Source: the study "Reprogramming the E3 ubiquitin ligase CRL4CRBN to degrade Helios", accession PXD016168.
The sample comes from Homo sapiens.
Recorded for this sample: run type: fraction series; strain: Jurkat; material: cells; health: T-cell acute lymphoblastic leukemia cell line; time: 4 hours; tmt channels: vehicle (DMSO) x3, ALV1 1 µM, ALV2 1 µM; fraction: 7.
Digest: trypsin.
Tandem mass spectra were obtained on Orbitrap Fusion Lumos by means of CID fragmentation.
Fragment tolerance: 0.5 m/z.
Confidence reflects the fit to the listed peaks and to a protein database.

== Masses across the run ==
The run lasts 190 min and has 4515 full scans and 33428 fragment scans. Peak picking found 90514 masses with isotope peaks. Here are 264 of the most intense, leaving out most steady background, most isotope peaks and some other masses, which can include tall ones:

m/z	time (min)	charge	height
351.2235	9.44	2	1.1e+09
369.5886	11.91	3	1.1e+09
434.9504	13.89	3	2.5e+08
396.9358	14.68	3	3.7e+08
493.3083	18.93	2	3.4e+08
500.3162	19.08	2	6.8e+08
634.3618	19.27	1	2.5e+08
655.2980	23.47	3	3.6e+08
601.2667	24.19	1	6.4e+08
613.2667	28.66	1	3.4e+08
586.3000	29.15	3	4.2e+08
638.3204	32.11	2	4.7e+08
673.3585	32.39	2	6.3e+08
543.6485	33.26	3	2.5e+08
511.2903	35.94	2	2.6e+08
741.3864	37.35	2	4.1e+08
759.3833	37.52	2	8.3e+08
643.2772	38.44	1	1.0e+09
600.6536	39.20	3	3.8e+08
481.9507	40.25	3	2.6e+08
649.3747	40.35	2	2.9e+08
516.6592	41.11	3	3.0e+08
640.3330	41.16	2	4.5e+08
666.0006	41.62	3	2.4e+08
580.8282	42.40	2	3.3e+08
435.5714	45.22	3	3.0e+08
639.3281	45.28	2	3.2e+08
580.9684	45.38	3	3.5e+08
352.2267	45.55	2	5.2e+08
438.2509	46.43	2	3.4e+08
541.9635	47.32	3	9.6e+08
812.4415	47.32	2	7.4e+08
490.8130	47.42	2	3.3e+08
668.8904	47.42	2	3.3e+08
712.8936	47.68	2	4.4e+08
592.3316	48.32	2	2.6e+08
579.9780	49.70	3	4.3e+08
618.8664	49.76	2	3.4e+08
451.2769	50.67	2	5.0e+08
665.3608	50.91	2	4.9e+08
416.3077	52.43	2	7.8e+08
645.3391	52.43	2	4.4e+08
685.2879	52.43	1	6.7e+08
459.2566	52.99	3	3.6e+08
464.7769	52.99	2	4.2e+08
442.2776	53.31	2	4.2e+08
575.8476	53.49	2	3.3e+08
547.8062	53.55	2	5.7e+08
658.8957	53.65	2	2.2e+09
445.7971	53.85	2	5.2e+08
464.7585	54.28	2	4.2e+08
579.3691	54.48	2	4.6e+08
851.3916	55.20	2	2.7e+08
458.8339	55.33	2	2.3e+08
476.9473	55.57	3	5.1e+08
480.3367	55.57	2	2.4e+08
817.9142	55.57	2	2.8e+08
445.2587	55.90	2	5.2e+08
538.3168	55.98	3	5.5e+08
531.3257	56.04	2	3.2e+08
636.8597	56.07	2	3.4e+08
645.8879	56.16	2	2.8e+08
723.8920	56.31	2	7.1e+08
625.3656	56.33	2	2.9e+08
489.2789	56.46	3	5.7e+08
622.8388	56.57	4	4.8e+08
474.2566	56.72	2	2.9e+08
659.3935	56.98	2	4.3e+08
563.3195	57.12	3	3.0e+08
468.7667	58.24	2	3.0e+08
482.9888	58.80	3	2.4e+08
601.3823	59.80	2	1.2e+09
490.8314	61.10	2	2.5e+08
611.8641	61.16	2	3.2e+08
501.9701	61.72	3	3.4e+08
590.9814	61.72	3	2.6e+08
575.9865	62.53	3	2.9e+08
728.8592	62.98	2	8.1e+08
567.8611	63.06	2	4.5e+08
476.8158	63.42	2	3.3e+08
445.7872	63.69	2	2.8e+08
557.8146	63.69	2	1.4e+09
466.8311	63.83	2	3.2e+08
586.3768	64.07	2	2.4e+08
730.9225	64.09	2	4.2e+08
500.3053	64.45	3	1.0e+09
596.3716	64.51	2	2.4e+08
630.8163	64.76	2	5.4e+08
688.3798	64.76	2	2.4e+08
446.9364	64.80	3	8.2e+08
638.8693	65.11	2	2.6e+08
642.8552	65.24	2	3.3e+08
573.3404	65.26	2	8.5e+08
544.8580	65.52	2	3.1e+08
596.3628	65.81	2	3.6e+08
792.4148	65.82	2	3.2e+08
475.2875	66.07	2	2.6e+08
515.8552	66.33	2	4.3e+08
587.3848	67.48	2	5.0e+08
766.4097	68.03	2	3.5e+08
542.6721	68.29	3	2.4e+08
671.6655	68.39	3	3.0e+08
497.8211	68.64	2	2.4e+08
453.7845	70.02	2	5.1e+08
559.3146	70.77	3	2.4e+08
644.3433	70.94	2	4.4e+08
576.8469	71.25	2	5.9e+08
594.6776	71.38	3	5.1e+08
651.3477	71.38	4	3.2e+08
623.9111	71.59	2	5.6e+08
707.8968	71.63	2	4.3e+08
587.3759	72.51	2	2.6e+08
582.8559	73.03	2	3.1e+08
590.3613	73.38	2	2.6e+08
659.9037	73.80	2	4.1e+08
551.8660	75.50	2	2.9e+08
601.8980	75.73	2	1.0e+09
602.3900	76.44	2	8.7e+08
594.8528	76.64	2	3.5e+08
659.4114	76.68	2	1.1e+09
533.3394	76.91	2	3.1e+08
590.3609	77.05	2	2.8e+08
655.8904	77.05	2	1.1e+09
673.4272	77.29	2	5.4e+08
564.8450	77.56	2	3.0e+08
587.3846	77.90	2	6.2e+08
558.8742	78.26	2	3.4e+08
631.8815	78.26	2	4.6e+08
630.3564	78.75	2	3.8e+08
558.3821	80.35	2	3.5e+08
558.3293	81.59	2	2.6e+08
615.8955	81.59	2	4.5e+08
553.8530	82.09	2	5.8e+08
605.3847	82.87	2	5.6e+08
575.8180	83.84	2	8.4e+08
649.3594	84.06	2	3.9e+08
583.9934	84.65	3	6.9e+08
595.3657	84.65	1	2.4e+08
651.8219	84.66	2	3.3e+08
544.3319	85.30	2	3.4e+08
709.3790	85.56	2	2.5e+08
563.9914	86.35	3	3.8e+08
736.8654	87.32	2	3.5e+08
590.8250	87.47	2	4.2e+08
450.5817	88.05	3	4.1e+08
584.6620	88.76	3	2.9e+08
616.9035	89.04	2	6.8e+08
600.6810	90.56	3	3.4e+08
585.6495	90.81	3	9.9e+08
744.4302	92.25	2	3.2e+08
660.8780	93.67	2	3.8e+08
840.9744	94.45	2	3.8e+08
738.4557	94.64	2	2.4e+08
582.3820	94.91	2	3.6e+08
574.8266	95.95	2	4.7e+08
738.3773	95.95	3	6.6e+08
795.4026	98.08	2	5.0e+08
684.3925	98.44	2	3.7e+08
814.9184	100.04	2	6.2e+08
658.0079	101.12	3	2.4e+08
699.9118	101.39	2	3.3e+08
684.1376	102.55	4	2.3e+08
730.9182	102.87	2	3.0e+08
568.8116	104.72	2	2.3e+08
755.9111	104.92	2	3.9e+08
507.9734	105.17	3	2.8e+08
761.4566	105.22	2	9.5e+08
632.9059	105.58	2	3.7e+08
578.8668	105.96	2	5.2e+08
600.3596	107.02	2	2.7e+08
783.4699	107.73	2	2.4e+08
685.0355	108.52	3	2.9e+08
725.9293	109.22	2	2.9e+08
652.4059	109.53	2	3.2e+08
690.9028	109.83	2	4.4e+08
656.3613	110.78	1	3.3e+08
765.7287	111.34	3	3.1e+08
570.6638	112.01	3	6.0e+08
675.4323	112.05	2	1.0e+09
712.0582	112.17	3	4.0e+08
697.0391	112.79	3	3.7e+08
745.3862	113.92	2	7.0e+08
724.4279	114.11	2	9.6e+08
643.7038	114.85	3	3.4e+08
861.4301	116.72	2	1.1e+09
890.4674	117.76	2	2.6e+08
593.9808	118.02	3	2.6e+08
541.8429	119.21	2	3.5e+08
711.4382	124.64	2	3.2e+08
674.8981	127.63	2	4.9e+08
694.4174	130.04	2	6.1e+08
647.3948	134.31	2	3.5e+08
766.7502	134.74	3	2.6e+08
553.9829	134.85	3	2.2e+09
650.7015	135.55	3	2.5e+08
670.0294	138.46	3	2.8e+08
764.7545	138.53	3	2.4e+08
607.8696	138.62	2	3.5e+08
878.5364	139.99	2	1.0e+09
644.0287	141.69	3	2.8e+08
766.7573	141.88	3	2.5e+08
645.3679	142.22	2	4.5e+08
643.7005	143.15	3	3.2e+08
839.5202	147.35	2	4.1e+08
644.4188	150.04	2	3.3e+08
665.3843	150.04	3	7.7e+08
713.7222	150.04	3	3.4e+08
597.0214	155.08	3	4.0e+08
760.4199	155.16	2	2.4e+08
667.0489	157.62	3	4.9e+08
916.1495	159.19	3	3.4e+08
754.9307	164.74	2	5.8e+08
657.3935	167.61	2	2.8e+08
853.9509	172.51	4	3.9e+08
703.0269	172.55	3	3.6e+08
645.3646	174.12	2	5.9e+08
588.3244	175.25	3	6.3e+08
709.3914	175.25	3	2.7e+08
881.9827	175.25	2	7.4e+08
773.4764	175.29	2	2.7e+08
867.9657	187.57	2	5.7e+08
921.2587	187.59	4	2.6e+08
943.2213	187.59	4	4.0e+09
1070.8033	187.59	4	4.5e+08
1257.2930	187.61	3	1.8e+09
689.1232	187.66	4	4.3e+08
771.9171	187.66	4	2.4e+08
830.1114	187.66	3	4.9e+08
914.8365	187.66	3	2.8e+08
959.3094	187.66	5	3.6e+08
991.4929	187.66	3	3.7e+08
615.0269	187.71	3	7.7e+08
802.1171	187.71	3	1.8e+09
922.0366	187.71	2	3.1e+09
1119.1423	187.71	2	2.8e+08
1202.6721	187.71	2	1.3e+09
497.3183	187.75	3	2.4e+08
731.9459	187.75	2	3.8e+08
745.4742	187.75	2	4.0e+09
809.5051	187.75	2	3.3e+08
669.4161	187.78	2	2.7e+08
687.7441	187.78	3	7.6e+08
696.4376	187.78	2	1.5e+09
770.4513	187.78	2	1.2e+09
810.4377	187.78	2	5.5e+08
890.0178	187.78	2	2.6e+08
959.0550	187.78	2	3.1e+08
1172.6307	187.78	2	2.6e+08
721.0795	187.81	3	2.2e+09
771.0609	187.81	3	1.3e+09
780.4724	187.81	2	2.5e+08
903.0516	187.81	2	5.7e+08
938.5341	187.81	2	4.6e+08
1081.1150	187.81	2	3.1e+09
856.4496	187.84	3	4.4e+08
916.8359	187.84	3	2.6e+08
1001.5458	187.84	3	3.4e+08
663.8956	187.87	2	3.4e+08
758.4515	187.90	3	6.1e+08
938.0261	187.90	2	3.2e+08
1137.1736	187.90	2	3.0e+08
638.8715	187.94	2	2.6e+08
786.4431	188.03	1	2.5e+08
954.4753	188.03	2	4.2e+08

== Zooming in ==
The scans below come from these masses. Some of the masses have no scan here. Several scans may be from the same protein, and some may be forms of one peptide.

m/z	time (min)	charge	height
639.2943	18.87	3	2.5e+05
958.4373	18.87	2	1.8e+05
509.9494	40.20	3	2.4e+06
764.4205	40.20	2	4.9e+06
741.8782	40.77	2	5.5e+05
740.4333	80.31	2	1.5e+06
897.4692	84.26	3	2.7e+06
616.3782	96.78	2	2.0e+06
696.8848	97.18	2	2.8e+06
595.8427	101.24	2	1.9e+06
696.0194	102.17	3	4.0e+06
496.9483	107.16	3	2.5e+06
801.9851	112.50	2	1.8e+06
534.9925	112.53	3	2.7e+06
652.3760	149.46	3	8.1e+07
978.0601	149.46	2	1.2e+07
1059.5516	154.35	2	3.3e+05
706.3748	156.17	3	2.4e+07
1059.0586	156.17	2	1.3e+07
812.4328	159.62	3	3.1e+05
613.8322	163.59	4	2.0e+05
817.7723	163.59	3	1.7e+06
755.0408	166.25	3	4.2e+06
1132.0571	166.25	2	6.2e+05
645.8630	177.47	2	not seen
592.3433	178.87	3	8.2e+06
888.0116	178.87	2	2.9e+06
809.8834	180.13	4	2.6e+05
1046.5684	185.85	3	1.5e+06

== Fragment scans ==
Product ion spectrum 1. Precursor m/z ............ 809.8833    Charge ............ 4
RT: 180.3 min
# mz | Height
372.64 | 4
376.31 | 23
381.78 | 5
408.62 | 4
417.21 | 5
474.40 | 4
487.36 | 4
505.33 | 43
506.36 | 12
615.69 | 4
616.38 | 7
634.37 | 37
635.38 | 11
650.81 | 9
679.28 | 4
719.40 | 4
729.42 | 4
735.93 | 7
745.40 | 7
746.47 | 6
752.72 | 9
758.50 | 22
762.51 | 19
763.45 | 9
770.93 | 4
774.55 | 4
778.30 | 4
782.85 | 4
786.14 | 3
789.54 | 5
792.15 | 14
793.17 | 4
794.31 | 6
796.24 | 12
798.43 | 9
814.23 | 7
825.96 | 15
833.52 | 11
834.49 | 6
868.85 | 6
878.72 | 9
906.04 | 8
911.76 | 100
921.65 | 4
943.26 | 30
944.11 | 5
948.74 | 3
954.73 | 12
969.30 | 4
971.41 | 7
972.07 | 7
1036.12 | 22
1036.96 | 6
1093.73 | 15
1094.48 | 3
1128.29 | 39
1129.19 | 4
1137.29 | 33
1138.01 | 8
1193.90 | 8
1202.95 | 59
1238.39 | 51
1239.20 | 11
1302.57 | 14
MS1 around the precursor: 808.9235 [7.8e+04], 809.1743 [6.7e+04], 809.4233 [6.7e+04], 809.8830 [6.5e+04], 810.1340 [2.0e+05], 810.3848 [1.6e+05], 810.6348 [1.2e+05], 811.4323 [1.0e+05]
Assigned peaks: 376.31 (y1) | 381.78 (y4^2) | 487.36 (y2-18) | 505.33 (y2) | 506.36 (y2 13C) | 616.38 (y3-18) | 634.37 (y3) | 635.38 (y3 13C) | 650.81 (b9^2) | 745.40 (y4-17) | 762.51 (y4) | 763.45 (y4 13C) | 833.52 (y5) | 834.49 (y5 13C) | 878.72 (b13^2 or y21^3) | 943.26 (b14^2) | 971.41 (b15^2) | 1036.12 (b16^2) | 1093.73 (b17^2) | 1128.29 (b18-18^2) | 1137.29 (b18^2) | 1202.95 (b19^2) | 1238.39 (b20^2) | 1302.57 (b21^2)
Possible sequences:
#1 (+229.16)-TWSTDDFFAGLREEGEDSMAQEEK(+229.16) [near certain]
Source protein: WD repeat-containing protein 55 (WDR55, Q9H6Y2)

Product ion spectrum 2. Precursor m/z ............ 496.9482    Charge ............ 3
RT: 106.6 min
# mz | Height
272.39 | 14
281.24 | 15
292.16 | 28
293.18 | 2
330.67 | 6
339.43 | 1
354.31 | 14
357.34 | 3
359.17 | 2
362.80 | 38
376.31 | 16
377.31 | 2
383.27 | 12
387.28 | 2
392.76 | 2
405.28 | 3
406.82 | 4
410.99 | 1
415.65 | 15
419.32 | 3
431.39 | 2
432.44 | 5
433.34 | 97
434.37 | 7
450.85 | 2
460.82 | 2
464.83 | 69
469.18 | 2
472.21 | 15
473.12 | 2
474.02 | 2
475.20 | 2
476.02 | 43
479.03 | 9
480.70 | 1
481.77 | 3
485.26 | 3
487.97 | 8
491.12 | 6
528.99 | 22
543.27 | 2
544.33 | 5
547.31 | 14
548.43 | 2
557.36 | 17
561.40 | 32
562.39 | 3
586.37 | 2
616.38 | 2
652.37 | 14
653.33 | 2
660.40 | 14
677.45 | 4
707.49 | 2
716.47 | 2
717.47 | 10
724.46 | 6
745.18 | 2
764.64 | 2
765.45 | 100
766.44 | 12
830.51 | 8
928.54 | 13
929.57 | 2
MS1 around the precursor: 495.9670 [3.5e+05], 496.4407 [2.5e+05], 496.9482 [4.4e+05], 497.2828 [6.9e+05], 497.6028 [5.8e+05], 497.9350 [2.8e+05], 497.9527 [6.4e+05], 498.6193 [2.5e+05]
Assigned peaks: 281.24 (y3^2) | 362.80 (y4^2) | 376.31 (y1) | 377.31 (y1 13C) | 383.27 (b5^2) | 419.32 (y5^2) | 433.34 (y2) | 434.37 (y2 13C) | 464.83 (b6^2) | 528.99 (b7^2) | 544.33 (y3-17) | 557.36 (b8^2) | 561.40 (y3) | 562.39 (y3 13C) | 652.37 (b4) | 653.33 (b4 13C) | 724.46 (y4) | 765.45 (b5) | 766.44 (b5 13C) | 928.54 (b6) | 929.57 (b6 13C)
Possible sequences:
#1 (+229.16)-MSGFIYQGK(+229.16) [near certain]
Source protein: Rho guanine nucleotide exchange factor 6 (ARHGEF6, Q15052) (or a close relative)

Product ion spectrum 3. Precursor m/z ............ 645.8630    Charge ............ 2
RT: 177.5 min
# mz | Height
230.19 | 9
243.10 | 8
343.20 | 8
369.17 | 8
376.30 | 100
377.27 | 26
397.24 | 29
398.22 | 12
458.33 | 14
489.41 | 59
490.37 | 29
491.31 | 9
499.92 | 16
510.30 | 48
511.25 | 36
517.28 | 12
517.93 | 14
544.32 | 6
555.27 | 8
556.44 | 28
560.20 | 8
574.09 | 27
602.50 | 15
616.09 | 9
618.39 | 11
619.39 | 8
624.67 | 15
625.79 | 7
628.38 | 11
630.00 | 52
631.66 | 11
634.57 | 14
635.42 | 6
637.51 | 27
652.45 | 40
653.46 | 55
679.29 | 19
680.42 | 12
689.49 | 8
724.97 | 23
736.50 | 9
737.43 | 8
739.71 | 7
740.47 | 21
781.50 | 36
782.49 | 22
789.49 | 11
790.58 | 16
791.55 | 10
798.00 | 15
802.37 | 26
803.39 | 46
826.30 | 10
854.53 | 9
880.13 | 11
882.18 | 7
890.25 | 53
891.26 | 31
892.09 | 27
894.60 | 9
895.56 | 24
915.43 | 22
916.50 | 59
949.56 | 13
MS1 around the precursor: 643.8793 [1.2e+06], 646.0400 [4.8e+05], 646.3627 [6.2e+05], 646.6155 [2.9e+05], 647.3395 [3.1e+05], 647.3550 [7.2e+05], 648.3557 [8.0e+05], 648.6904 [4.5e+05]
Assigned peaks: 376.30 (y1) | 377.27 (y1 13C) | 489.41 (y2) | 544.32 (b3) | 618.39 (y3) | 802.37 (b5) | 915.43 (b6)
Possible sequences:
#1 (+229.16)-PC(+57.02)GEELK(+229.16) [toss-up]

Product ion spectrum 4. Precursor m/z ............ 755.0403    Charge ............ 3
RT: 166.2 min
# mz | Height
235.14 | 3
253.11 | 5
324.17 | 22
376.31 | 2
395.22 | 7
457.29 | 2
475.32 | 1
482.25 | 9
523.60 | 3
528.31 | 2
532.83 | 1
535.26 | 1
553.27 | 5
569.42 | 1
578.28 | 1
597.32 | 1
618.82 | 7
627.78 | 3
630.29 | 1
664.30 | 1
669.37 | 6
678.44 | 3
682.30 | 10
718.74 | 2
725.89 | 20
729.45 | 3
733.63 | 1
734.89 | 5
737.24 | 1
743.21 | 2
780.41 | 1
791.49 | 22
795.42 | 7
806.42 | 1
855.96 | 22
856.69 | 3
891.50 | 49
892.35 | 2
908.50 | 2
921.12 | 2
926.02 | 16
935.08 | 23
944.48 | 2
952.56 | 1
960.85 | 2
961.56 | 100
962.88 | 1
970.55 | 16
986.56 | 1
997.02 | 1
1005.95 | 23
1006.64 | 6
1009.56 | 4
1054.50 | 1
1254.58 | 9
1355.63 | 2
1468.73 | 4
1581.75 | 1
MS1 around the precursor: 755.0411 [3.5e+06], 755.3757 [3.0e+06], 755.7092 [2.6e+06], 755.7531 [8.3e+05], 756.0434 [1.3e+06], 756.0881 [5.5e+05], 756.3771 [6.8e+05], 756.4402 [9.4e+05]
Assigned peaks: 235.14 (y2-18) | 253.11 (y2) | 324.17 (y3) | 395.22 (y4) | 482.25 (y5) | 553.27 (y6) | 618.82 (b11-18^2) | 627.78 (b11^2) | 669.37 (b12-18^2) | 678.44 (b12^2) | 682.30 (y7) | 725.89 (b13-18^2) | 734.89 (b13^2) | 780.41 (b6) | 791.49 (b14^2) | 795.42 (y8) | 855.96 (b15^2) | 891.50 (b16^2) | 908.50 (y9) | 926.02 (b17-18^2) | 935.08 (b17^2) | 961.56 (b18-18^2) | 970.55 (b18^2) | 1005.95 (b19^2) | 1009.56 (y10) | 1054.50 (b9) | 1254.58 (b11) | 1355.63 (b12) | 1468.73 (b13)
Possible sequences:
#1 (+229.16)-MTGGGFGGC(+57.02)TVTLLEASAAPH [near certain]
Source protein: Galactokinase (GALK1, P51570)

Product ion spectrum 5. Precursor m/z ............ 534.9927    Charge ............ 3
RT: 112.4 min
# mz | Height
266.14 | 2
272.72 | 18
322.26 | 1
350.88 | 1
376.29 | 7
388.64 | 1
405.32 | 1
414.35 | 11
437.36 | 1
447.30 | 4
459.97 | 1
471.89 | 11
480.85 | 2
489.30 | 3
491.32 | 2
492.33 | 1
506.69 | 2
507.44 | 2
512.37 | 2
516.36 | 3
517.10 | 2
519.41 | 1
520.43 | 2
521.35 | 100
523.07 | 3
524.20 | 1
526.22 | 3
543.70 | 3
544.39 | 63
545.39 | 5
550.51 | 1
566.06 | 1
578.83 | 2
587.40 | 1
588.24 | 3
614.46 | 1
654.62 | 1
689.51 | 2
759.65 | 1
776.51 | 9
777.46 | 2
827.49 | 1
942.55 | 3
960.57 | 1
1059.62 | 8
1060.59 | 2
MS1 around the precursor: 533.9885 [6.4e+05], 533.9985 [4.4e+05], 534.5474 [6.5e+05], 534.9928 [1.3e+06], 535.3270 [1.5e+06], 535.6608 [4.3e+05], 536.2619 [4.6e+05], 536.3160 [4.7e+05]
Assigned peaks: 272.72 (y3^2) | 376.29 (y1) | 414.35 (y6^2) | 447.30 (y2) | 471.89 (b7-18^2) | 480.85 (b7^2) | 521.35 (b8-18^2) | 544.39 (y3) | 545.39 (y3 13C) | 776.51 (b5) | 777.46 (b5 13C) | 827.49 (y6) | 942.55 (b7-18) | 960.57 (b7) | 1059.62 (b8) | 1060.59 (b8 13C)
Possible sequences:
#1 (+229.16)-LFQASPSVPAK(+229.16) [near certain]
Source protein: Transcription factor IIIB 50 kDa subunit (BRF2, Q9HAW0)

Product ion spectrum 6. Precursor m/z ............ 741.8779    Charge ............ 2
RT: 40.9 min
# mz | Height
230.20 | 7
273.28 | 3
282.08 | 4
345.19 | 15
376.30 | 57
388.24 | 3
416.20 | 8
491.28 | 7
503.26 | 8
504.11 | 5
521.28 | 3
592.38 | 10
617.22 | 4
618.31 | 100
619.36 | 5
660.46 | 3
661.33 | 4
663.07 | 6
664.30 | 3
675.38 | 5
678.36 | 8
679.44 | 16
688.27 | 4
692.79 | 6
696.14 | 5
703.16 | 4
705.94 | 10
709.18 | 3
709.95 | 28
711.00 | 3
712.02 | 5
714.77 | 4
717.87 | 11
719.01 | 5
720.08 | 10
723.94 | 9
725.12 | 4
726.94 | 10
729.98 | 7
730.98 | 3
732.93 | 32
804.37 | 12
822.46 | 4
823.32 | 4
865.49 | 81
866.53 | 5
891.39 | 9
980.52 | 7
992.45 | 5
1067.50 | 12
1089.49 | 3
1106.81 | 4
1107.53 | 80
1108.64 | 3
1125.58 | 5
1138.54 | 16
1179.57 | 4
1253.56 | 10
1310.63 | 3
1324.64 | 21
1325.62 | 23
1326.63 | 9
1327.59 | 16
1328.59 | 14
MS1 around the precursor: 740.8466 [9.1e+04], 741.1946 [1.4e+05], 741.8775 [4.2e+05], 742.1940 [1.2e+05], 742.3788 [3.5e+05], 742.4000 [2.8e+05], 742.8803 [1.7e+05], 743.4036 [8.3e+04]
Assigned peaks: 345.19 (b1) | 376.30 (y1) | 388.24 (a2) | 416.20 (b2) | 491.28 (y2) | 503.26 (b3) | 592.38 (y3) | 618.31 (b4) | 619.36 (b4 13C) | 661.33 (y4-18) | 679.44 (y4) | 732.93 (precursor-18^2) | 804.37 (b5) | 865.49 (y5) | 866.53 (y5 13C) | 891.39 (b6) | 980.52 (y6) | 992.45 (b7) | 1067.50 (y7) | 1089.49 (b8-18) | 1107.53 (b8) | 1108.64 (b8 13C) | 1138.54 (y8)
Possible sequences:
#1 (+229.16)-DASN(+0.98)WSTDK(+229.16) [near certain]
Source protein: Activator of 90 kDa heat shock protein ATPase homolog 1 (AHSA1, O95433)

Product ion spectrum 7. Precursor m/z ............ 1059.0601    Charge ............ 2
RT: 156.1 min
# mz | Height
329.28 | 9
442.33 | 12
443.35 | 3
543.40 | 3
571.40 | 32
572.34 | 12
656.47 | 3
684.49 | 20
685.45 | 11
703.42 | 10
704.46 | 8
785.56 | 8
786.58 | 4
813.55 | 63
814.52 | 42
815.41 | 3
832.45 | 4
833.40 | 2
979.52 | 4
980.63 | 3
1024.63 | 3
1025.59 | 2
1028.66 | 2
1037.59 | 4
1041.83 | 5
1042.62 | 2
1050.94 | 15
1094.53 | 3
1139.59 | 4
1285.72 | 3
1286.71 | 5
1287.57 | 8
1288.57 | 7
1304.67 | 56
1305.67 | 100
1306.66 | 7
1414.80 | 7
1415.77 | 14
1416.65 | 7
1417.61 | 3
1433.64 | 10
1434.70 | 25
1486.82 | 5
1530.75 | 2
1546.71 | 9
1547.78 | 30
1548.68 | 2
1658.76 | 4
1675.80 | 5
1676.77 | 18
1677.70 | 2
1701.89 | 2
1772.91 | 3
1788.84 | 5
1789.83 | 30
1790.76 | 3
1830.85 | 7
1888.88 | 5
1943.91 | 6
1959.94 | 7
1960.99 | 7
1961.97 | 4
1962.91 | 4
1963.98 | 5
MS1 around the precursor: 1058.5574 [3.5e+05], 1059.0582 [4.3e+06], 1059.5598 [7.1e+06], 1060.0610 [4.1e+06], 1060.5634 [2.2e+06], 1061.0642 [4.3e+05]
Assigned peaks: 329.28 (b1) | 442.33 (b2) | 443.35 (b2 13C) | 543.40 (a3) | 571.40 (b3) | 572.34 (b3 13C) | 656.47 (a4) | 684.49 (b4) | 685.45 (b4 13C) | 703.42 (y6) | 785.56 (a5) | 813.55 (b5) | 814.52 (b5 13C) | 832.45 (y7) | 833.40 (y7 13C) | 979.52 (y8) | 980.63 (y8 13C) | 1024.63 (b7) | 1025.59 (b7 13C) | 1050.94 (precursor-17^2) | 1285.72 (b9) | 1286.71 (y11-18) | 1287.57 (y11-17) | 1288.57 (y11-17 13C) | 1304.67 (y11) | 1414.80 (b10) | 1415.77 (y12-18) | 1433.64 (y12) | 1546.71 (y13) | 1658.76 (y14-17) | 1675.80 (y14) | 1788.84 (y15)
Possible sequences:
#1 (+229.16)-VLELEPNNFEATNELR [near certain]
Source protein: RNA polymerase II-associated protein 3 (RPAP3, Q9H6T3)

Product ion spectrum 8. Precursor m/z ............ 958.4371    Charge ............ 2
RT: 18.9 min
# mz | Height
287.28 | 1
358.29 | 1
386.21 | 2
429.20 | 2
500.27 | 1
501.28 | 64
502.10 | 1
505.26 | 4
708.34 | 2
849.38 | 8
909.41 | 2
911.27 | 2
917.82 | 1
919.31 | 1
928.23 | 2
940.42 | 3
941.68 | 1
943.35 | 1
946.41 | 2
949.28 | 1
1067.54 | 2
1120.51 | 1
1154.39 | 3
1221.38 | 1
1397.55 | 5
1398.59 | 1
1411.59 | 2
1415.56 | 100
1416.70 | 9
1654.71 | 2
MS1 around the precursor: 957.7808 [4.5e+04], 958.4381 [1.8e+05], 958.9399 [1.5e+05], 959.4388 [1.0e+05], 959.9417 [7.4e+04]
Assigned peaks: 358.29 (a2) | 386.21 (b2) | 501.28 (b3) | 502.10 (b3 13C) | 505.26 (y4) | 849.38 (y8) | 946.41 (y9-18) | 1067.54 (b8) | 1120.51 (b9-18) | 1397.55 (y13-18) | 1411.59 (b12) | 1415.56 (y13) | 1416.70 (y13 13C) | 1654.71 (b14)
Possible sequences:
#1 (+229.16)-GVDPPPC(+57.02)DAGTDQDSR [very likely]
Source protein: Transmembrane 7 superfamily member 3 (TM7SF3, Q9NS93)

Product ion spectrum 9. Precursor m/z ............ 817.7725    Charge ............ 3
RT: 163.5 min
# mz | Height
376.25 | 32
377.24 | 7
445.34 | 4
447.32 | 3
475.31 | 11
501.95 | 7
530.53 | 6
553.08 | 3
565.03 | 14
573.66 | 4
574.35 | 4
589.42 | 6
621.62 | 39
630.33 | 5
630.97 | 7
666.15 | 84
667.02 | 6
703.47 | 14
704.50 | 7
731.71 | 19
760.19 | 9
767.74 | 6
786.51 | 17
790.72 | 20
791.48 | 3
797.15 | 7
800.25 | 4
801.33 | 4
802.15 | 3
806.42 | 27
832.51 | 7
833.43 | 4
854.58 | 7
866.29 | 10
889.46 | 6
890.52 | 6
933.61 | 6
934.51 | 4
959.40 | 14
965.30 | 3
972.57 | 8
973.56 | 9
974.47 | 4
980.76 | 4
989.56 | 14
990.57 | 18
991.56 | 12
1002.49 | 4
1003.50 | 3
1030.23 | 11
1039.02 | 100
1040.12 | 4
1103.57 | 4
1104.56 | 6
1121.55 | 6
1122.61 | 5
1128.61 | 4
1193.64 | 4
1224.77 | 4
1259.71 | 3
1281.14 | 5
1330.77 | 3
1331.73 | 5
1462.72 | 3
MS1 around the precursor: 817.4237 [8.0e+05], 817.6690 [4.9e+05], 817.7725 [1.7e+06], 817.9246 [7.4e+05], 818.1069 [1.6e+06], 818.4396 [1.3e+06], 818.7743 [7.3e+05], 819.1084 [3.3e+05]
Assigned peaks: 376.25 (y1) | 377.24 (y1 13C) | 475.31 (y2) | 565.03 (b9-18^2) | 589.42 (y3) | 621.62 (b10-18^2) | 630.33 (b10^2) | 666.15 (b11^2) | 703.47 (y4) | 704.50 (y4 13C) | 731.71 (b12^2) | 760.19 (b13^2) | 832.51 (y5) | 833.43 (y5 13C) | 889.46 (b6) | 933.61 (y6) | 934.51 (y6 13C) | 972.57 (y7-18) | 973.56 (y7-17) | 974.47 (y7-17 13C) | 990.57 (y7) | 991.56 (y7 13C) | 1002.49 (b7) | 1039.02 (b18^2) | 1103.57 (y8-18) | 1104.56 (y8-17) | 1121.55 (y8) | 1122.61 (y8 13C) | 1128.61 (b9-18) | 1259.71 (b10) | 1330.77 (b11)
Possible sequences:
#1 (+229.16)-TEC(+57.02)AVVLGSLAMGTENNVK(+229.16) [near certain]
Source protein: Armadillo repeat-containing protein 8 (ARMC8, Q8IUR7)

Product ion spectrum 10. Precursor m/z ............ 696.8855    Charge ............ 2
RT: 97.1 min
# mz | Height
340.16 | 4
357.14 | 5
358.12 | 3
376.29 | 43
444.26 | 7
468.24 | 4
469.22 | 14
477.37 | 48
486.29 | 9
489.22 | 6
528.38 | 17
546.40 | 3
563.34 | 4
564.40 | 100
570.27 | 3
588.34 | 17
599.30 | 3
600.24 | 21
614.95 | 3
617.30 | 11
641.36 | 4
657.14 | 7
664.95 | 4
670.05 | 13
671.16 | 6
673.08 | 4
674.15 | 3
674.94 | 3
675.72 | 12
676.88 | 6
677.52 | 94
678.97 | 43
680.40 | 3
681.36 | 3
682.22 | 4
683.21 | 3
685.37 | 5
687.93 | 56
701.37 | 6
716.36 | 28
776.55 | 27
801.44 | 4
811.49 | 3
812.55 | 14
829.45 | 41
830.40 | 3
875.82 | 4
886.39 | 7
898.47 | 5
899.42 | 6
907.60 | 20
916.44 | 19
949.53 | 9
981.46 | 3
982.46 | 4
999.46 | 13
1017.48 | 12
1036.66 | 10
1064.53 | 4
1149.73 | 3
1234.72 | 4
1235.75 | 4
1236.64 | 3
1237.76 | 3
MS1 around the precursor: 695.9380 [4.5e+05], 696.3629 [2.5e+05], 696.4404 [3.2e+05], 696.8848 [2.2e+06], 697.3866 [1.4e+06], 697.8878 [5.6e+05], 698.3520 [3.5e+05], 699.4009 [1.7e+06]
Assigned peaks: 340.16 (b3-17) | 357.14 (b3) | 376.29 (y1) | 468.24 (b4-18) | 469.22 (b4-17) | 477.37 (y2) | 486.29 (b4) | 546.40 (y3-18) | 564.40 (y3) | 599.30 (b5-18) | 600.24 (b5-17) | 617.30 (b5) | 677.52 (y4) | 687.93 (precursor-18^2) | 716.36 (b6) | 776.55 (y5) | 801.44 (a7) | 811.49 (b7-18) | 829.45 (b7) | 830.40 (b7 13C) | 898.47 (b8-18) | 899.42 (b8-17) | 907.60 (y6) | 916.44 (b8) | 999.46 (b9-18) | 1017.48 (b9) | 1036.66 (y7) | 1149.73 (y8)
Possible sequences:
#1 QDLEMVLSTK(+229.16) [near certain]
Source protein: Centromere protein K (CENPK, Q9BS16)

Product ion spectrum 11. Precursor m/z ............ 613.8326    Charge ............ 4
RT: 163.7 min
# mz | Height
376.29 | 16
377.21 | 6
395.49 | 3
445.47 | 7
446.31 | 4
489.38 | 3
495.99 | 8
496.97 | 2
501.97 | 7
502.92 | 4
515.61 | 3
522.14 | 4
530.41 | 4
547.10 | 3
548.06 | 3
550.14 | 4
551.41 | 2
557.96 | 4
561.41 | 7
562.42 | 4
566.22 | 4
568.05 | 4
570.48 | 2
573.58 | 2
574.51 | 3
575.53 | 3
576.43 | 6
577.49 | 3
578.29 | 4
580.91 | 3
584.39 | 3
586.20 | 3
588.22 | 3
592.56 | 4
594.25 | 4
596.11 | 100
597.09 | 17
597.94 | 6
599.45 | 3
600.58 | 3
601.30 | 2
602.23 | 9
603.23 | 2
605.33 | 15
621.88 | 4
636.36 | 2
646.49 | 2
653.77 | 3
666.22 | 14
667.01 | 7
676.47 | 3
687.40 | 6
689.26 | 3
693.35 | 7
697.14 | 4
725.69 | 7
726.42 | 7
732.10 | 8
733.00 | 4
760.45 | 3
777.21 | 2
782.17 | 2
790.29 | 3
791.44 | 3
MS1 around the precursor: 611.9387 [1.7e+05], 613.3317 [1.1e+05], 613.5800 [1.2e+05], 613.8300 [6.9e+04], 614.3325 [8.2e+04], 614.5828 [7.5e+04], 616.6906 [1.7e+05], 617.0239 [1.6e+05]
Assigned peaks: 376.29 (y1) | 602.23 (b3-18) | 603.23 (b3-18 13C) | 666.22 (b11^2)
Possible sequences:
#1 (+229.16)-TEC(+57.02)AVVLGSLAMGTENNVK(+229.16) with an M+1 precursor [very likely]
Source protein: Armadillo repeat-containing protein 8 (ARMC8, Q8IUR7)

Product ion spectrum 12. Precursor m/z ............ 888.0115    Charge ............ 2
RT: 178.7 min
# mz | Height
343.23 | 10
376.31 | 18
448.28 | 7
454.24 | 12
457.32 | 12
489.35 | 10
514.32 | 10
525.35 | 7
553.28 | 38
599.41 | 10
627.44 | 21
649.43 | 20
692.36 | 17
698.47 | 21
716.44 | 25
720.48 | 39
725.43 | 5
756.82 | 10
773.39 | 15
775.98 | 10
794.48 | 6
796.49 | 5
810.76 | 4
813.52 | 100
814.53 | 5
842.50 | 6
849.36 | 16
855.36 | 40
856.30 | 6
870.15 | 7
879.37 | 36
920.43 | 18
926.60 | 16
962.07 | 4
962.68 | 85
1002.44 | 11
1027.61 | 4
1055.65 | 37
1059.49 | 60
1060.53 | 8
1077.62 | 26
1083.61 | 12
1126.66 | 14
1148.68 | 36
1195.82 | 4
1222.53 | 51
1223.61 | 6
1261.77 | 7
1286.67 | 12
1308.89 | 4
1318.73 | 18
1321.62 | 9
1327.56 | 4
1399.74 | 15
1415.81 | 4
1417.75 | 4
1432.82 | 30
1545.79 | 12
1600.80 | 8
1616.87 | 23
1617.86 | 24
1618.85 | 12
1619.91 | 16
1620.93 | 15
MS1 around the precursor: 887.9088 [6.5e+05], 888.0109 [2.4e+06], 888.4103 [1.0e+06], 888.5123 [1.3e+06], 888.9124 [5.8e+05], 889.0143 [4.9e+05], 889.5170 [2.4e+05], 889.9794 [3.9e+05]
Assigned peaks: 343.23 (b1) | 376.31 (y1) | 457.32 (b2) | 489.35 (y2) | 514.32 (b3) | 599.41 (a4) | 627.44 (b4) | 649.43 (y3) | 698.47 (b5) | 720.48 (y4) | 796.49 (b6-17) | 813.52 (b6) | 814.53 (b6 13C) | 849.36 (y5) | 879.37 (precursor-18^2) | 926.60 (b7) | 962.68 (y6) | 1027.61 (a8) | 1055.65 (b8) | 1077.62 (y7) | 1126.66 (b9) | 1148.68 (y8) | 1261.77 (y9) | 1286.67 (b10) | 1318.73 (y10) | 1399.74 (b11) | 1415.81 (y11-17) | 1432.82 (y11)
Possible sequences:
#1 (+229.16)-LNGLADLEAC(+57.02)IK(+229.16) [near certain]
Source protein: Prolyl endopeptidase-like (PREPL, Q4J6C6)

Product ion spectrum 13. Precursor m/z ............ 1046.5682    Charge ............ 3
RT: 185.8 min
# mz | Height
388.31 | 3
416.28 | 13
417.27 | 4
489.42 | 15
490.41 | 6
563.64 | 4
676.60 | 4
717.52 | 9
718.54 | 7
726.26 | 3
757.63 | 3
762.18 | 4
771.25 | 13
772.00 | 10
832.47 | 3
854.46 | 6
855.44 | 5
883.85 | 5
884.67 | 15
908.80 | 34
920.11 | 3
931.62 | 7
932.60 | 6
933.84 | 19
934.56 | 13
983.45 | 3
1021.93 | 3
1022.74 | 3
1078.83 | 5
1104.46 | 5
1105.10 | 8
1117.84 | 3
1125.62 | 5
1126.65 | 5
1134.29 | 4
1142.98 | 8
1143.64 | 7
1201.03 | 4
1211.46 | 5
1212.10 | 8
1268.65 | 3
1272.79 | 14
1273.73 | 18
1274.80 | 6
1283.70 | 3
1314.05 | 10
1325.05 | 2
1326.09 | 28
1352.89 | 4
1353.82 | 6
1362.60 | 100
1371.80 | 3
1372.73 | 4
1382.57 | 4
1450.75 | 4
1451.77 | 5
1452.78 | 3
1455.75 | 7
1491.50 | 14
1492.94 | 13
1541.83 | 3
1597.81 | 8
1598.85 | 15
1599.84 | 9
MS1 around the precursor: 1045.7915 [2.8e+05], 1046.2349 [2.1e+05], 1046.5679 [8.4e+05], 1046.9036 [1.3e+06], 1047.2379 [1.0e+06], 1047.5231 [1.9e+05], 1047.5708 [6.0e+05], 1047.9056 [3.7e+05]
Assigned peaks: 388.31 (a1) | 416.28 (b1) | 417.27 (b1 13C) | 489.42 (y2) | 490.41 (y2 13C) | 717.52 (y4) | 771.25 (b9^2) | 832.47 (y5) | 854.46 (b5) | 931.62 (y6) | 933.84 (b12^2) | 983.45 (b6) | 1142.98 (y16^2) | 1272.79 (y9) | 1352.89 (y20-18^2) | 1353.82 (y10-18) | 1371.80 (y10) | 1372.73 (b20-18^2) | 1597.81 (y12)
Possible sequences:
#1 (+229.16)-WPPEDEISK(+229.16)PEVPEDVDLDLK(+229.16) [near certain]
Source protein: LIM domain and actin-binding protein 1 (LIMA1, Q9UHB6)

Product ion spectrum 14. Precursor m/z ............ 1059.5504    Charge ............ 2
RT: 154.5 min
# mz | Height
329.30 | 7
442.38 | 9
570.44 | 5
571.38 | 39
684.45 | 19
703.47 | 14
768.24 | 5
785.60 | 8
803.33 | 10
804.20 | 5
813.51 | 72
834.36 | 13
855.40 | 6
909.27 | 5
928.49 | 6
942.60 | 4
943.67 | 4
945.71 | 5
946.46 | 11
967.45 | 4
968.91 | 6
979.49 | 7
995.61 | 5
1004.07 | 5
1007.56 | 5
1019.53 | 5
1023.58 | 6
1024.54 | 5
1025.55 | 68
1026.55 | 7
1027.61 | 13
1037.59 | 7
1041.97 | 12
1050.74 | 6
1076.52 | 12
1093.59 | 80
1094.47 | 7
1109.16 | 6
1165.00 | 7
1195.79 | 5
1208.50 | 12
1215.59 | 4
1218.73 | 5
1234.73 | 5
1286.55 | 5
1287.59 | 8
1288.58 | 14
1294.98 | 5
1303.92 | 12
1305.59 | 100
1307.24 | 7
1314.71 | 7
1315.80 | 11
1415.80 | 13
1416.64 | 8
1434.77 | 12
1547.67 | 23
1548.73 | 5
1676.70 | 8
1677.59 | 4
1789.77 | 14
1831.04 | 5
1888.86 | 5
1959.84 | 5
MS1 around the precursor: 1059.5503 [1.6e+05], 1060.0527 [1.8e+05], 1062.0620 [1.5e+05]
Compared with scan 7, the neutral mass is about 0.98 Da heavier. The peaks in common include that scan's b1, b2, b3, b4, b5, y6 and y8.
Assigned peaks: 329.30 (b1) | 442.38 (b2) | 571.38 (b3) | 684.45 (b4) | 703.47 (y6) | 785.60 (a5) | 813.51 (b5) | 979.49 (y8) | 1007.56 (b7-18) | 1025.55 (b7) | 1026.55 (b7 13C) | 1050.74 (precursor-18^2) | 1076.52 (y9-17) | 1093.59 (y9) | 1094.47 (y9 13C) | 1208.50 (y10) | 1286.55 (b9) | 1287.59 (y11-18) | 1288.58 (y11-17) | 1305.59 (y11) | 1415.80 (b10) | 1434.77 (y12) | 1547.67 (y13) | 1548.73 (y13 13C) | 1676.70 (y14) | 1677.59 (y14 13C) | 1789.77 (y15) | 1831.04 (b14)
Possible sequences:
#1 (+229.16)-VLELEPN(+0.98)NFEATNELR [very likely]
Source protein: RNA polymerase II-associated protein 3 (RPAP3, Q9H6T3)

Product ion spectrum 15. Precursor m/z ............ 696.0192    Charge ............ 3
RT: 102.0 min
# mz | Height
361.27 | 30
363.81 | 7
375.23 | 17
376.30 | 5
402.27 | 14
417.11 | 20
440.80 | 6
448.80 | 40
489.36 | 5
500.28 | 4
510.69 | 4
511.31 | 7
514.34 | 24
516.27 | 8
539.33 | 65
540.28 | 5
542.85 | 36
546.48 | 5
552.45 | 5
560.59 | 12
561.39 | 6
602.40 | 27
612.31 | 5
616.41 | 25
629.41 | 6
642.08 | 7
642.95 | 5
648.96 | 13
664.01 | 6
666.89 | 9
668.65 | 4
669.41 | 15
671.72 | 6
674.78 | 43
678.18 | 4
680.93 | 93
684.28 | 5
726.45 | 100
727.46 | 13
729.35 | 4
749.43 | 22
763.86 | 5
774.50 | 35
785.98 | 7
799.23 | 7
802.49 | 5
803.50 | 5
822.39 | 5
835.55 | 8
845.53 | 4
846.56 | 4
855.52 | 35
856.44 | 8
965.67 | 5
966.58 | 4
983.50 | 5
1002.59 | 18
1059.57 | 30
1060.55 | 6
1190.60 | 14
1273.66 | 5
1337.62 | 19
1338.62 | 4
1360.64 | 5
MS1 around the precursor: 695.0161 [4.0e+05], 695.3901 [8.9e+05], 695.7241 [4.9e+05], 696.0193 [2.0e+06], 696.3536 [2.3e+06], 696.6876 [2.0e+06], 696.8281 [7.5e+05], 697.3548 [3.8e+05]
Assigned peaks: 363.81 (y6^2) | 375.23 (b5^2) | 402.27 (b2) | 417.11 (y3) | 448.80 (b6^2) | 511.31 (a3) | 514.34 (b7^2) | 516.27 (y4) | 539.33 (b3) | 540.28 (b3 13C) | 542.85 (b8^2) | 616.41 (b9^2) | 629.41 (y5) | 669.41 (y11^2) | 680.93 (b10^2) | 726.45 (y6) | 727.46 (y6 13C) | 729.35 (b11^2) | 749.43 (b5) | 774.50 (y13^2) | 785.98 (b12^2) | 835.55 (b13^2) | 855.52 (y7) | 856.44 (y7 13C) | 1002.59 (y8) | 1059.57 (y9) | 1060.55 (y9 13C) | 1190.60 (y10) | 1337.62 (y11) | 1338.62 (y11 13C) | 1360.64 (b10)
Possible sequences:
#1 (+229.16)-GDHPIM(+15.99)MGFEPLVNQR [very likely]
Source protein: N-alpha-acetyltransferase 35, NatC auxiliary subunit (NAA35, Q5VZE5)

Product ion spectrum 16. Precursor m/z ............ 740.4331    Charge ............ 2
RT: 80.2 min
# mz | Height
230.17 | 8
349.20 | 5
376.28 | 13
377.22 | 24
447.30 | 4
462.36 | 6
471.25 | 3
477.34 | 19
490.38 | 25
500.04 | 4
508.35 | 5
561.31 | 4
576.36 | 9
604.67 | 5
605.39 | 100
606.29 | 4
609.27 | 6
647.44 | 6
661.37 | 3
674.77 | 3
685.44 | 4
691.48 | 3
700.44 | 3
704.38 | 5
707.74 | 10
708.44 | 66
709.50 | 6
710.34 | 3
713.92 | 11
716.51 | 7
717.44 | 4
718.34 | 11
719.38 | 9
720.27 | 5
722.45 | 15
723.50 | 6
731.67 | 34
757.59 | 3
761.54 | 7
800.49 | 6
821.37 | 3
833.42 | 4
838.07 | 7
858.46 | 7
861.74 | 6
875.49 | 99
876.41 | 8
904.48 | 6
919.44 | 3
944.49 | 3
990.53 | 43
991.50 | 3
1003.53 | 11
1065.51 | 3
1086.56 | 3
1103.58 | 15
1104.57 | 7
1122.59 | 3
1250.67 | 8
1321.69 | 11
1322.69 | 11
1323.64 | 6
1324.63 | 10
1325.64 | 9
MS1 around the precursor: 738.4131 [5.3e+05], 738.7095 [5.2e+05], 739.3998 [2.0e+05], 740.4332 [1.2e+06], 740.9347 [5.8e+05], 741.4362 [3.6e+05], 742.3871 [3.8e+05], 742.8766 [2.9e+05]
Assigned peaks: 349.20 (a1) | 376.28 (y1) | 377.22 (b1) | 462.36 (a2) | 477.34 (y2) | 490.38 (b2) | 576.36 (y3) | 605.39 (b3) | 606.29 (b3 13C) | 647.44 (y4) | 691.48 (a4) | 731.67 (precursor-18^2) | 761.54 (y5) | 833.42 (b5) | 858.46 (y6-17) | 875.49 (y6) | 876.41 (y6 13C) | 904.48 (b6) | 990.53 (y7) | 991.50 (y7 13C) | 1003.53 (b7) | 1103.58 (y8) | 1104.57 (b8)
Possible sequences:
#1 (+229.16)-FIN(+0.98)NNAVTK(+229.16) [very likely]
Source protein: Cullin-1 (CUL1, Q13616)

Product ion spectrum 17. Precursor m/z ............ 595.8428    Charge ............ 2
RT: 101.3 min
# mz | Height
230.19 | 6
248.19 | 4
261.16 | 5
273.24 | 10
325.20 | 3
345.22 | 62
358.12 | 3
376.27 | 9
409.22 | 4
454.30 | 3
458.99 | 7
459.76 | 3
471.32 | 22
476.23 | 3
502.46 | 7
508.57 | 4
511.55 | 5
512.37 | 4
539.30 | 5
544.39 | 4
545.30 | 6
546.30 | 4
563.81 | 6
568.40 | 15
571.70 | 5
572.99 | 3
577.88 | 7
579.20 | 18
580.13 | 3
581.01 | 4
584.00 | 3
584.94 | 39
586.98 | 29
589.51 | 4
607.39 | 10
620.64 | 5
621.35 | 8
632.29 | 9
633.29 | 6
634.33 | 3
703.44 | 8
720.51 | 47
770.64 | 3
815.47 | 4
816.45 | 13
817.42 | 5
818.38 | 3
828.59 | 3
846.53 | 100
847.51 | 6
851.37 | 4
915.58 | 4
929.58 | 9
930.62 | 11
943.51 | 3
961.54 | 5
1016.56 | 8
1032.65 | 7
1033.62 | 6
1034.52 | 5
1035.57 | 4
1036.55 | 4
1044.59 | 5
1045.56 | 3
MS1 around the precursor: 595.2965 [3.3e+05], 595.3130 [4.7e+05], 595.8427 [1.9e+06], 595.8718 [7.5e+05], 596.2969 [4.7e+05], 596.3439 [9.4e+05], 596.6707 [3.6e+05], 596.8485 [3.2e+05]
Assigned peaks: nothing assigned
Possible sequences: unassigned

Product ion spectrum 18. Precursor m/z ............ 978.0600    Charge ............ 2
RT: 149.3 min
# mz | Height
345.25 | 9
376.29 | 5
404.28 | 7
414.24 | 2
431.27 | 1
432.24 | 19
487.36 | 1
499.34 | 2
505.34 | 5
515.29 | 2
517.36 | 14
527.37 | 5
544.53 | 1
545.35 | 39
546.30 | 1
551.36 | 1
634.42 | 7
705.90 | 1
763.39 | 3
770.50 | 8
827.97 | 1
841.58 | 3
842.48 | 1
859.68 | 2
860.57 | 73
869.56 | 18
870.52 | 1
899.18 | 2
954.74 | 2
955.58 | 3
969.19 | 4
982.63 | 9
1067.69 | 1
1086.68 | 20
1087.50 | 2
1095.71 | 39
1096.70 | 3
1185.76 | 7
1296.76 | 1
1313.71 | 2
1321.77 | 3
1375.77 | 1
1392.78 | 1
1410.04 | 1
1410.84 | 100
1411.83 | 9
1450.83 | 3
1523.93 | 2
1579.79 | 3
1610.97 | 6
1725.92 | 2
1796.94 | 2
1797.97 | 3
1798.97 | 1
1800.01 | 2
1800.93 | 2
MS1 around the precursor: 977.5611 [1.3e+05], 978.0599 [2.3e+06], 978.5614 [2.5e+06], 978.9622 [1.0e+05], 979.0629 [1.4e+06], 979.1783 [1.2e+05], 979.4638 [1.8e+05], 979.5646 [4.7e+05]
Assigned peaks: 345.25 (b1) | 376.29 (y1) | 404.28 (a2) | 414.24 (b2-18) | 432.24 (b2) | 505.34 (y2) | 517.36 (a3) | 527.37 (b3-18) | 545.35 (b3) | 546.30 (b3 13C) | 634.42 (y3) | 763.39 (y4) | 770.50 (b5) | 841.58 (a6) | 860.57 (y5) | 869.56 (b6) | 870.52 (b6 13C) | 955.58 (y6-18) | 969.19 (precursor-18^2) | 982.63 (b7) | 1086.68 (y7) | 1087.50 (y7 13C) | 1095.71 (b8) | 1096.70 (b8 13C) | 1185.76 (y8) | 1321.77 (b10) | 1410.84 (y10) | 1411.83 (y10 13C) | 1450.83 (b11) | 1523.93 (y11) | 1579.79 (b12) | 1610.97 (y12)
Possible sequences:
#1 (+229.16)-DSIPQVLLPEEEK(+229.16) [near certain]
Source protein: Rho guanine nucleotide exchange factor 6 (ARHGEF6, Q15052)

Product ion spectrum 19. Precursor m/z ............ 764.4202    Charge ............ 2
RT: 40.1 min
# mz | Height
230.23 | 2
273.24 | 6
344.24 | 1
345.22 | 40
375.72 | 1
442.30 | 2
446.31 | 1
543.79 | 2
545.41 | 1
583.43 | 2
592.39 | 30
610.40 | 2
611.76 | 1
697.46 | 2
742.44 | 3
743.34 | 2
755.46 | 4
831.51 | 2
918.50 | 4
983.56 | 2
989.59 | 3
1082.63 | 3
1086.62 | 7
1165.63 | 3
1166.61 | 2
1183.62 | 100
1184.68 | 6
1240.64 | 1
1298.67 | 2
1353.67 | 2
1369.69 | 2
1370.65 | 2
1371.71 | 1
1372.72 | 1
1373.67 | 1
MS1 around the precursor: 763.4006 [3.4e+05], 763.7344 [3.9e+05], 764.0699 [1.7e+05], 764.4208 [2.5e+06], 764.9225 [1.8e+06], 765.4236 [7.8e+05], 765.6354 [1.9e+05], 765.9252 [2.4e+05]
Assigned peaks: 345.22 (y3 or b1) | 442.30 (b2) | 446.31 (y4) | 543.79 (y11^2) | 545.41 (y5) | 592.39 (b4-18) | 610.40 (b4) | 697.46 (b5) | 742.44 (y7-18) | 755.46 (precursor-18^2) | 831.51 (y8) | 918.50 (y9) | 983.56 (b8) | 989.59 (y10) | 1082.63 (b9) | 1086.62 (y11) | 1183.62 (y12 or b10) | 1240.64 (b11) | 1353.67 (b12)
Possible sequences:
#1 (+229.16)-DPPASASQVTGIR [near certain]
Source protein: Isoform 2 of DNA (cytosine-5)-methyltransferase 1 (DNMT1, P26358-2)

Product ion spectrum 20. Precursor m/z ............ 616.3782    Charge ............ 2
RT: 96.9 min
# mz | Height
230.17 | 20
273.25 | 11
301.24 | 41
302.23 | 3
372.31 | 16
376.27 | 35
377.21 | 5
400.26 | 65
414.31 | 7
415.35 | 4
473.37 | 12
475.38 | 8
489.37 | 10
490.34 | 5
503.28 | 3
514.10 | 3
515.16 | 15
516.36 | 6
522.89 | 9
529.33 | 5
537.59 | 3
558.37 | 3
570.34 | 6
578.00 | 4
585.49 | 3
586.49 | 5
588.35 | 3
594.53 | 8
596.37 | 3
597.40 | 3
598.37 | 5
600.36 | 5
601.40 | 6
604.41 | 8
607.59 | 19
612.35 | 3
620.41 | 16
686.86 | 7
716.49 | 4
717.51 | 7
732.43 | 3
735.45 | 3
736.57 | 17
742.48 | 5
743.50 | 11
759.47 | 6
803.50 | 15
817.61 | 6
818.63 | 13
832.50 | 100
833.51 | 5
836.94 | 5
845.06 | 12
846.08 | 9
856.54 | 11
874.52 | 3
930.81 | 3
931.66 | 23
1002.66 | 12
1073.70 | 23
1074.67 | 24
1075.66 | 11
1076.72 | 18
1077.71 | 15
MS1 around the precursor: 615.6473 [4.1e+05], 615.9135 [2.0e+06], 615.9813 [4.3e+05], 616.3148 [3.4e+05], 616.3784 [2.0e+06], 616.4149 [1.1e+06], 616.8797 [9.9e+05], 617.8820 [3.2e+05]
Assigned peaks: 273.25 (a1) | 301.24 (b1) | 372.31 (a2) | 376.27 (y1) | 377.21 (y1 13C) | 400.26 (b2) | 489.37 (y2) | 490.34 (y2 13C) | 607.59 (precursor-18^2) | 612.35 (b4) | 620.41 (y3) | 717.51 (y4-18) | 735.45 (y4) | 743.50 (b5) | 832.50 (y5) | 833.51 (y5 13C) | 856.54 (b6) | 931.66 (y6)
Possible sequences:
#1 (+229.16)-AVPDMLK(+229.16) [near certain]
Source protein: Tudor and KH domain-containing protein (TDRKH, Q9Y2W6)

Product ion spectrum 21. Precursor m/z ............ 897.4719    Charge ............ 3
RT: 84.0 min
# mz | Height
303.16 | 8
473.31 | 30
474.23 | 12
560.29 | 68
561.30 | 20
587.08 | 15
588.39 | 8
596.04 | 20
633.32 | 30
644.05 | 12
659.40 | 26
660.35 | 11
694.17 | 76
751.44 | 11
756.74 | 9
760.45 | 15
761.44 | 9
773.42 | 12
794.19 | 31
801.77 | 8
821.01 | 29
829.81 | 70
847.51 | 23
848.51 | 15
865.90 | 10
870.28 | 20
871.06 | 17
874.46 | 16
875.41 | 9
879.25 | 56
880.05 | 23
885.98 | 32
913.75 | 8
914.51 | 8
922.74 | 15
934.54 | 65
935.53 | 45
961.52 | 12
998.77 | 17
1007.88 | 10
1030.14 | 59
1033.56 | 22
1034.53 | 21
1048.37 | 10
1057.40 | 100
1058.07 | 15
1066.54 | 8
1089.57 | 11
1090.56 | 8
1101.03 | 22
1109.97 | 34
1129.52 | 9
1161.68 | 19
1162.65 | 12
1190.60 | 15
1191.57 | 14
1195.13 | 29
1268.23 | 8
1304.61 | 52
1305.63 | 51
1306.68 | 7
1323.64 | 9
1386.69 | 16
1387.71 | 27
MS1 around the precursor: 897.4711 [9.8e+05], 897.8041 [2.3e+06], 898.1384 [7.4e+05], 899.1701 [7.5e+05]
Assigned peaks: 303.16 (y2) | 473.31 (y4) | 474.23 (y4 13C) | 560.29 (y5) | 561.30 (y5 13C) | 588.39 (b4) | 659.40 (y6 or b5) | 694.17 (y14^2) | 760.45 (y7) | 761.44 (y7 13C) | 773.42 (b6) | 794.19 (b14^2) | 801.77 (y16^2) | 829.81 (b15^2) | 847.51 (y8) | 848.51 (y8 13C) | 865.90 (y17^2) | 874.46 (b7) | 875.41 (b7 13C) | 879.25 (b16^2) | 922.74 (b17^2) | 934.54 (y9) | 935.53 (y9 13C) | 961.52 (b8) | 1033.56 (y10) | 1066.54 (b20^2) | 1089.57 (b9) | 1090.56 (b9 13C) | 1109.97 (b21^2) | 1161.68 (y12) | 1190.60 (b10) | 1304.61 (b11) | 1305.63 (b11 13C) | 1386.69 (y14)
Possible sequences:
#1 (+229.16)-SLSAANTSQTNPQGAVSSTVSGLQR [near certain]
Source protein: Rho guanine nucleotide exchange factor 6 (ARHGEF6, Q15052)

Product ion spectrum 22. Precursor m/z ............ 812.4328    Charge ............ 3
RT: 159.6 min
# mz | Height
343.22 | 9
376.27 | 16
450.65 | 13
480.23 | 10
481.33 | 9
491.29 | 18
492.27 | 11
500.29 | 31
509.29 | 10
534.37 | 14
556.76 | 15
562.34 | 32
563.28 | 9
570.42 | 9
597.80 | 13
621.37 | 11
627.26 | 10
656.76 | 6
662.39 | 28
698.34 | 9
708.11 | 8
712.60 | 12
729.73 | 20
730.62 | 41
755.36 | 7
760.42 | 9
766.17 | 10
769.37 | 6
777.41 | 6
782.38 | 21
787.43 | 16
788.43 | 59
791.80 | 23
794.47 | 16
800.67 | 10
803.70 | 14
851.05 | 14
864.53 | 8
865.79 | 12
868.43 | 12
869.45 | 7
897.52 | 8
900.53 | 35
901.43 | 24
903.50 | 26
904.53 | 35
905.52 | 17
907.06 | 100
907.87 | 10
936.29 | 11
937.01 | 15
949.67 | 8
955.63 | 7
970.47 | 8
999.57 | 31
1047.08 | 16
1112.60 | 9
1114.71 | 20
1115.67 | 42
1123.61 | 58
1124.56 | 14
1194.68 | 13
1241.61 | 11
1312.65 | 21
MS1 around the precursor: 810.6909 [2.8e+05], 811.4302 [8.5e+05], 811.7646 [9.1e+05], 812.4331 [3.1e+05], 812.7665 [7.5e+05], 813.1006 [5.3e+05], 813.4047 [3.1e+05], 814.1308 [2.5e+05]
Assigned peaks: 343.22 (y3) | 480.23 (y4) | 500.29 (b7^2) | 562.34 (y11^2) | 597.80 (y12^2) | 627.26 (y5) | 656.76 (b10^2) | 662.39 (y13^2) | 698.34 (y6) | 769.37 (b5-18) | 787.43 (b5) | 794.47 (y7-17) | 868.43 (y8) | 900.53 (b6) | 901.43 (b6 13C) | 955.63 (y9) | 999.57 (b7) | 1047.08 (b18^2) | 1112.60 (b8) | 1123.61 (y11) | 1124.56 (y11 13C) | 1194.68 (y12) | 1241.61 (b9) | 1312.65 (b10)
Possible sequences:
#1 (+229.16)-DTPEDIVLEAPASGLAFHPAR [near certain]
Source protein: WD repeat-containing protein 55 (WDR55, Q9H6Y2)

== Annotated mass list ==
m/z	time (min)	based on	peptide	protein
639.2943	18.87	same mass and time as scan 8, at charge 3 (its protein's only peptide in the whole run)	(+229.16)-GVDPPPC(+57.02)DAGTDQDSR	TM7SF3 (rests on one peptide)
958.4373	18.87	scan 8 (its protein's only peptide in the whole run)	(+229.16)-GVDPPPC(+57.02)DAGTDQDSR	TM7SF3 (rests on one peptide)
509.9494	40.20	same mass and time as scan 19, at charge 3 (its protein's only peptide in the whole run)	(+229.16)-DPPASASQVTGIR	DNMT1 (rests on one peptide)
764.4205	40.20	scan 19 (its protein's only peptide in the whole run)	(+229.16)-DPPASASQVTGIR	DNMT1 (rests on one peptide)
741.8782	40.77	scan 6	(+229.16)-DASN(+0.98)WSTDK(+229.16)	AHSA1
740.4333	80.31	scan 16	(+229.16)-FIN(+0.98)NNAVTK(+229.16)	CUL1
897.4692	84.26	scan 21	(+229.16)-SLSAANTSQTNPQGAVSSTVSGLQR	ARHGEF6
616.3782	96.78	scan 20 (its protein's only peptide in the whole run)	(+229.16)-AVPDMLK(+229.16)	TDRKH (rests on one peptide)
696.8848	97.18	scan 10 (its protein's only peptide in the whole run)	QDLEMVLSTK(+229.16)	CENPK (rests on one peptide)
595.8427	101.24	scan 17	unassigned	-
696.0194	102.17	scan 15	(+229.16)-GDHPIM(+15.99)MGFEPLVNQR	NAA35
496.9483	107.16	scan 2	(+229.16)-MSGFIYQGK(+229.16)	ARHGEF6 (or a close relative)
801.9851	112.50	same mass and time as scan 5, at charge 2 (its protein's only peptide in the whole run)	(+229.16)-LFQASPSVPAK(+229.16)	BRF2 (rests on one peptide)
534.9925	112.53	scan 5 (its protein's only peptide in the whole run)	(+229.16)-LFQASPSVPAK(+229.16)	BRF2 (rests on one peptide)
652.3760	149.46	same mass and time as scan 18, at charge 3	(+229.16)-DSIPQVLLPEEEK(+229.16)	ARHGEF6
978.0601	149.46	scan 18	(+229.16)-DSIPQVLLPEEEK(+229.16)	ARHGEF6
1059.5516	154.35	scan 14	(+229.16)-VLELEPN(+0.98)NFEATNELR	RPAP3
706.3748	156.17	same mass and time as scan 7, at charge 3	(+229.16)-VLELEPNNFEATNELR	RPAP3
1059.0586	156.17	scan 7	(+229.16)-VLELEPNNFEATNELR	RPAP3
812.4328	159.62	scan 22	(+229.16)-DTPEDIVLEAPASGLAFHPAR	WDR55
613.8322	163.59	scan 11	(+229.16)-TEC(+57.02)AVVLGSLAMGTENNVK(+229.16) with an M+1 precursor	ARMC8
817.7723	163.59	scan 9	(+229.16)-TEC(+57.02)AVVLGSLAMGTENNVK(+229.16)	ARMC8
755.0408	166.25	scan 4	(+229.16)-MTGGGFGGC(+57.02)TVTLLEASAAPH	GALK1
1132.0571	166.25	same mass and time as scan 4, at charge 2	(+229.16)-MTGGGFGGC(+57.02)TVTLLEASAAPH	GALK1
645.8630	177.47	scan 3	(+229.16)-PC(+57.02)GEELK(+229.16) (uncertain)	-
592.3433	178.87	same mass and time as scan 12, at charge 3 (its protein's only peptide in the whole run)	(+229.16)-LNGLADLEAC(+57.02)IK(+229.16)	PREPL (rests on one peptide)
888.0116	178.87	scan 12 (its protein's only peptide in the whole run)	(+229.16)-LNGLADLEAC(+57.02)IK(+229.16)	PREPL (rests on one peptide)
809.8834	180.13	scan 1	(+229.16)-TWSTDDFFAGLREEGEDSMAQEEK(+229.16)	WDR55
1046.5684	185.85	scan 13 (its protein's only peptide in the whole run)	(+229.16)-WPPEDEISK(+229.16)PEVPEDVDLDLK(+229.16)	LIMA1 (rests on one peptide)

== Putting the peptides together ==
- Scans 1 and 22: 2 peptides of WD repeat-containing protein 55 (WDR55, Q9H6Y2). These scans cover residues 30-50 and 352-375 of its 383 residues.
- Scans 2, 18 and 21: 3 peptides of Rho guanine nucleotide exchange factor 6 (ARHGEF6, Q15052). These scans cover residues 124-148, 487-495 and 683-695 of its 776 residues. 1 of the peptides could also come from a close relative.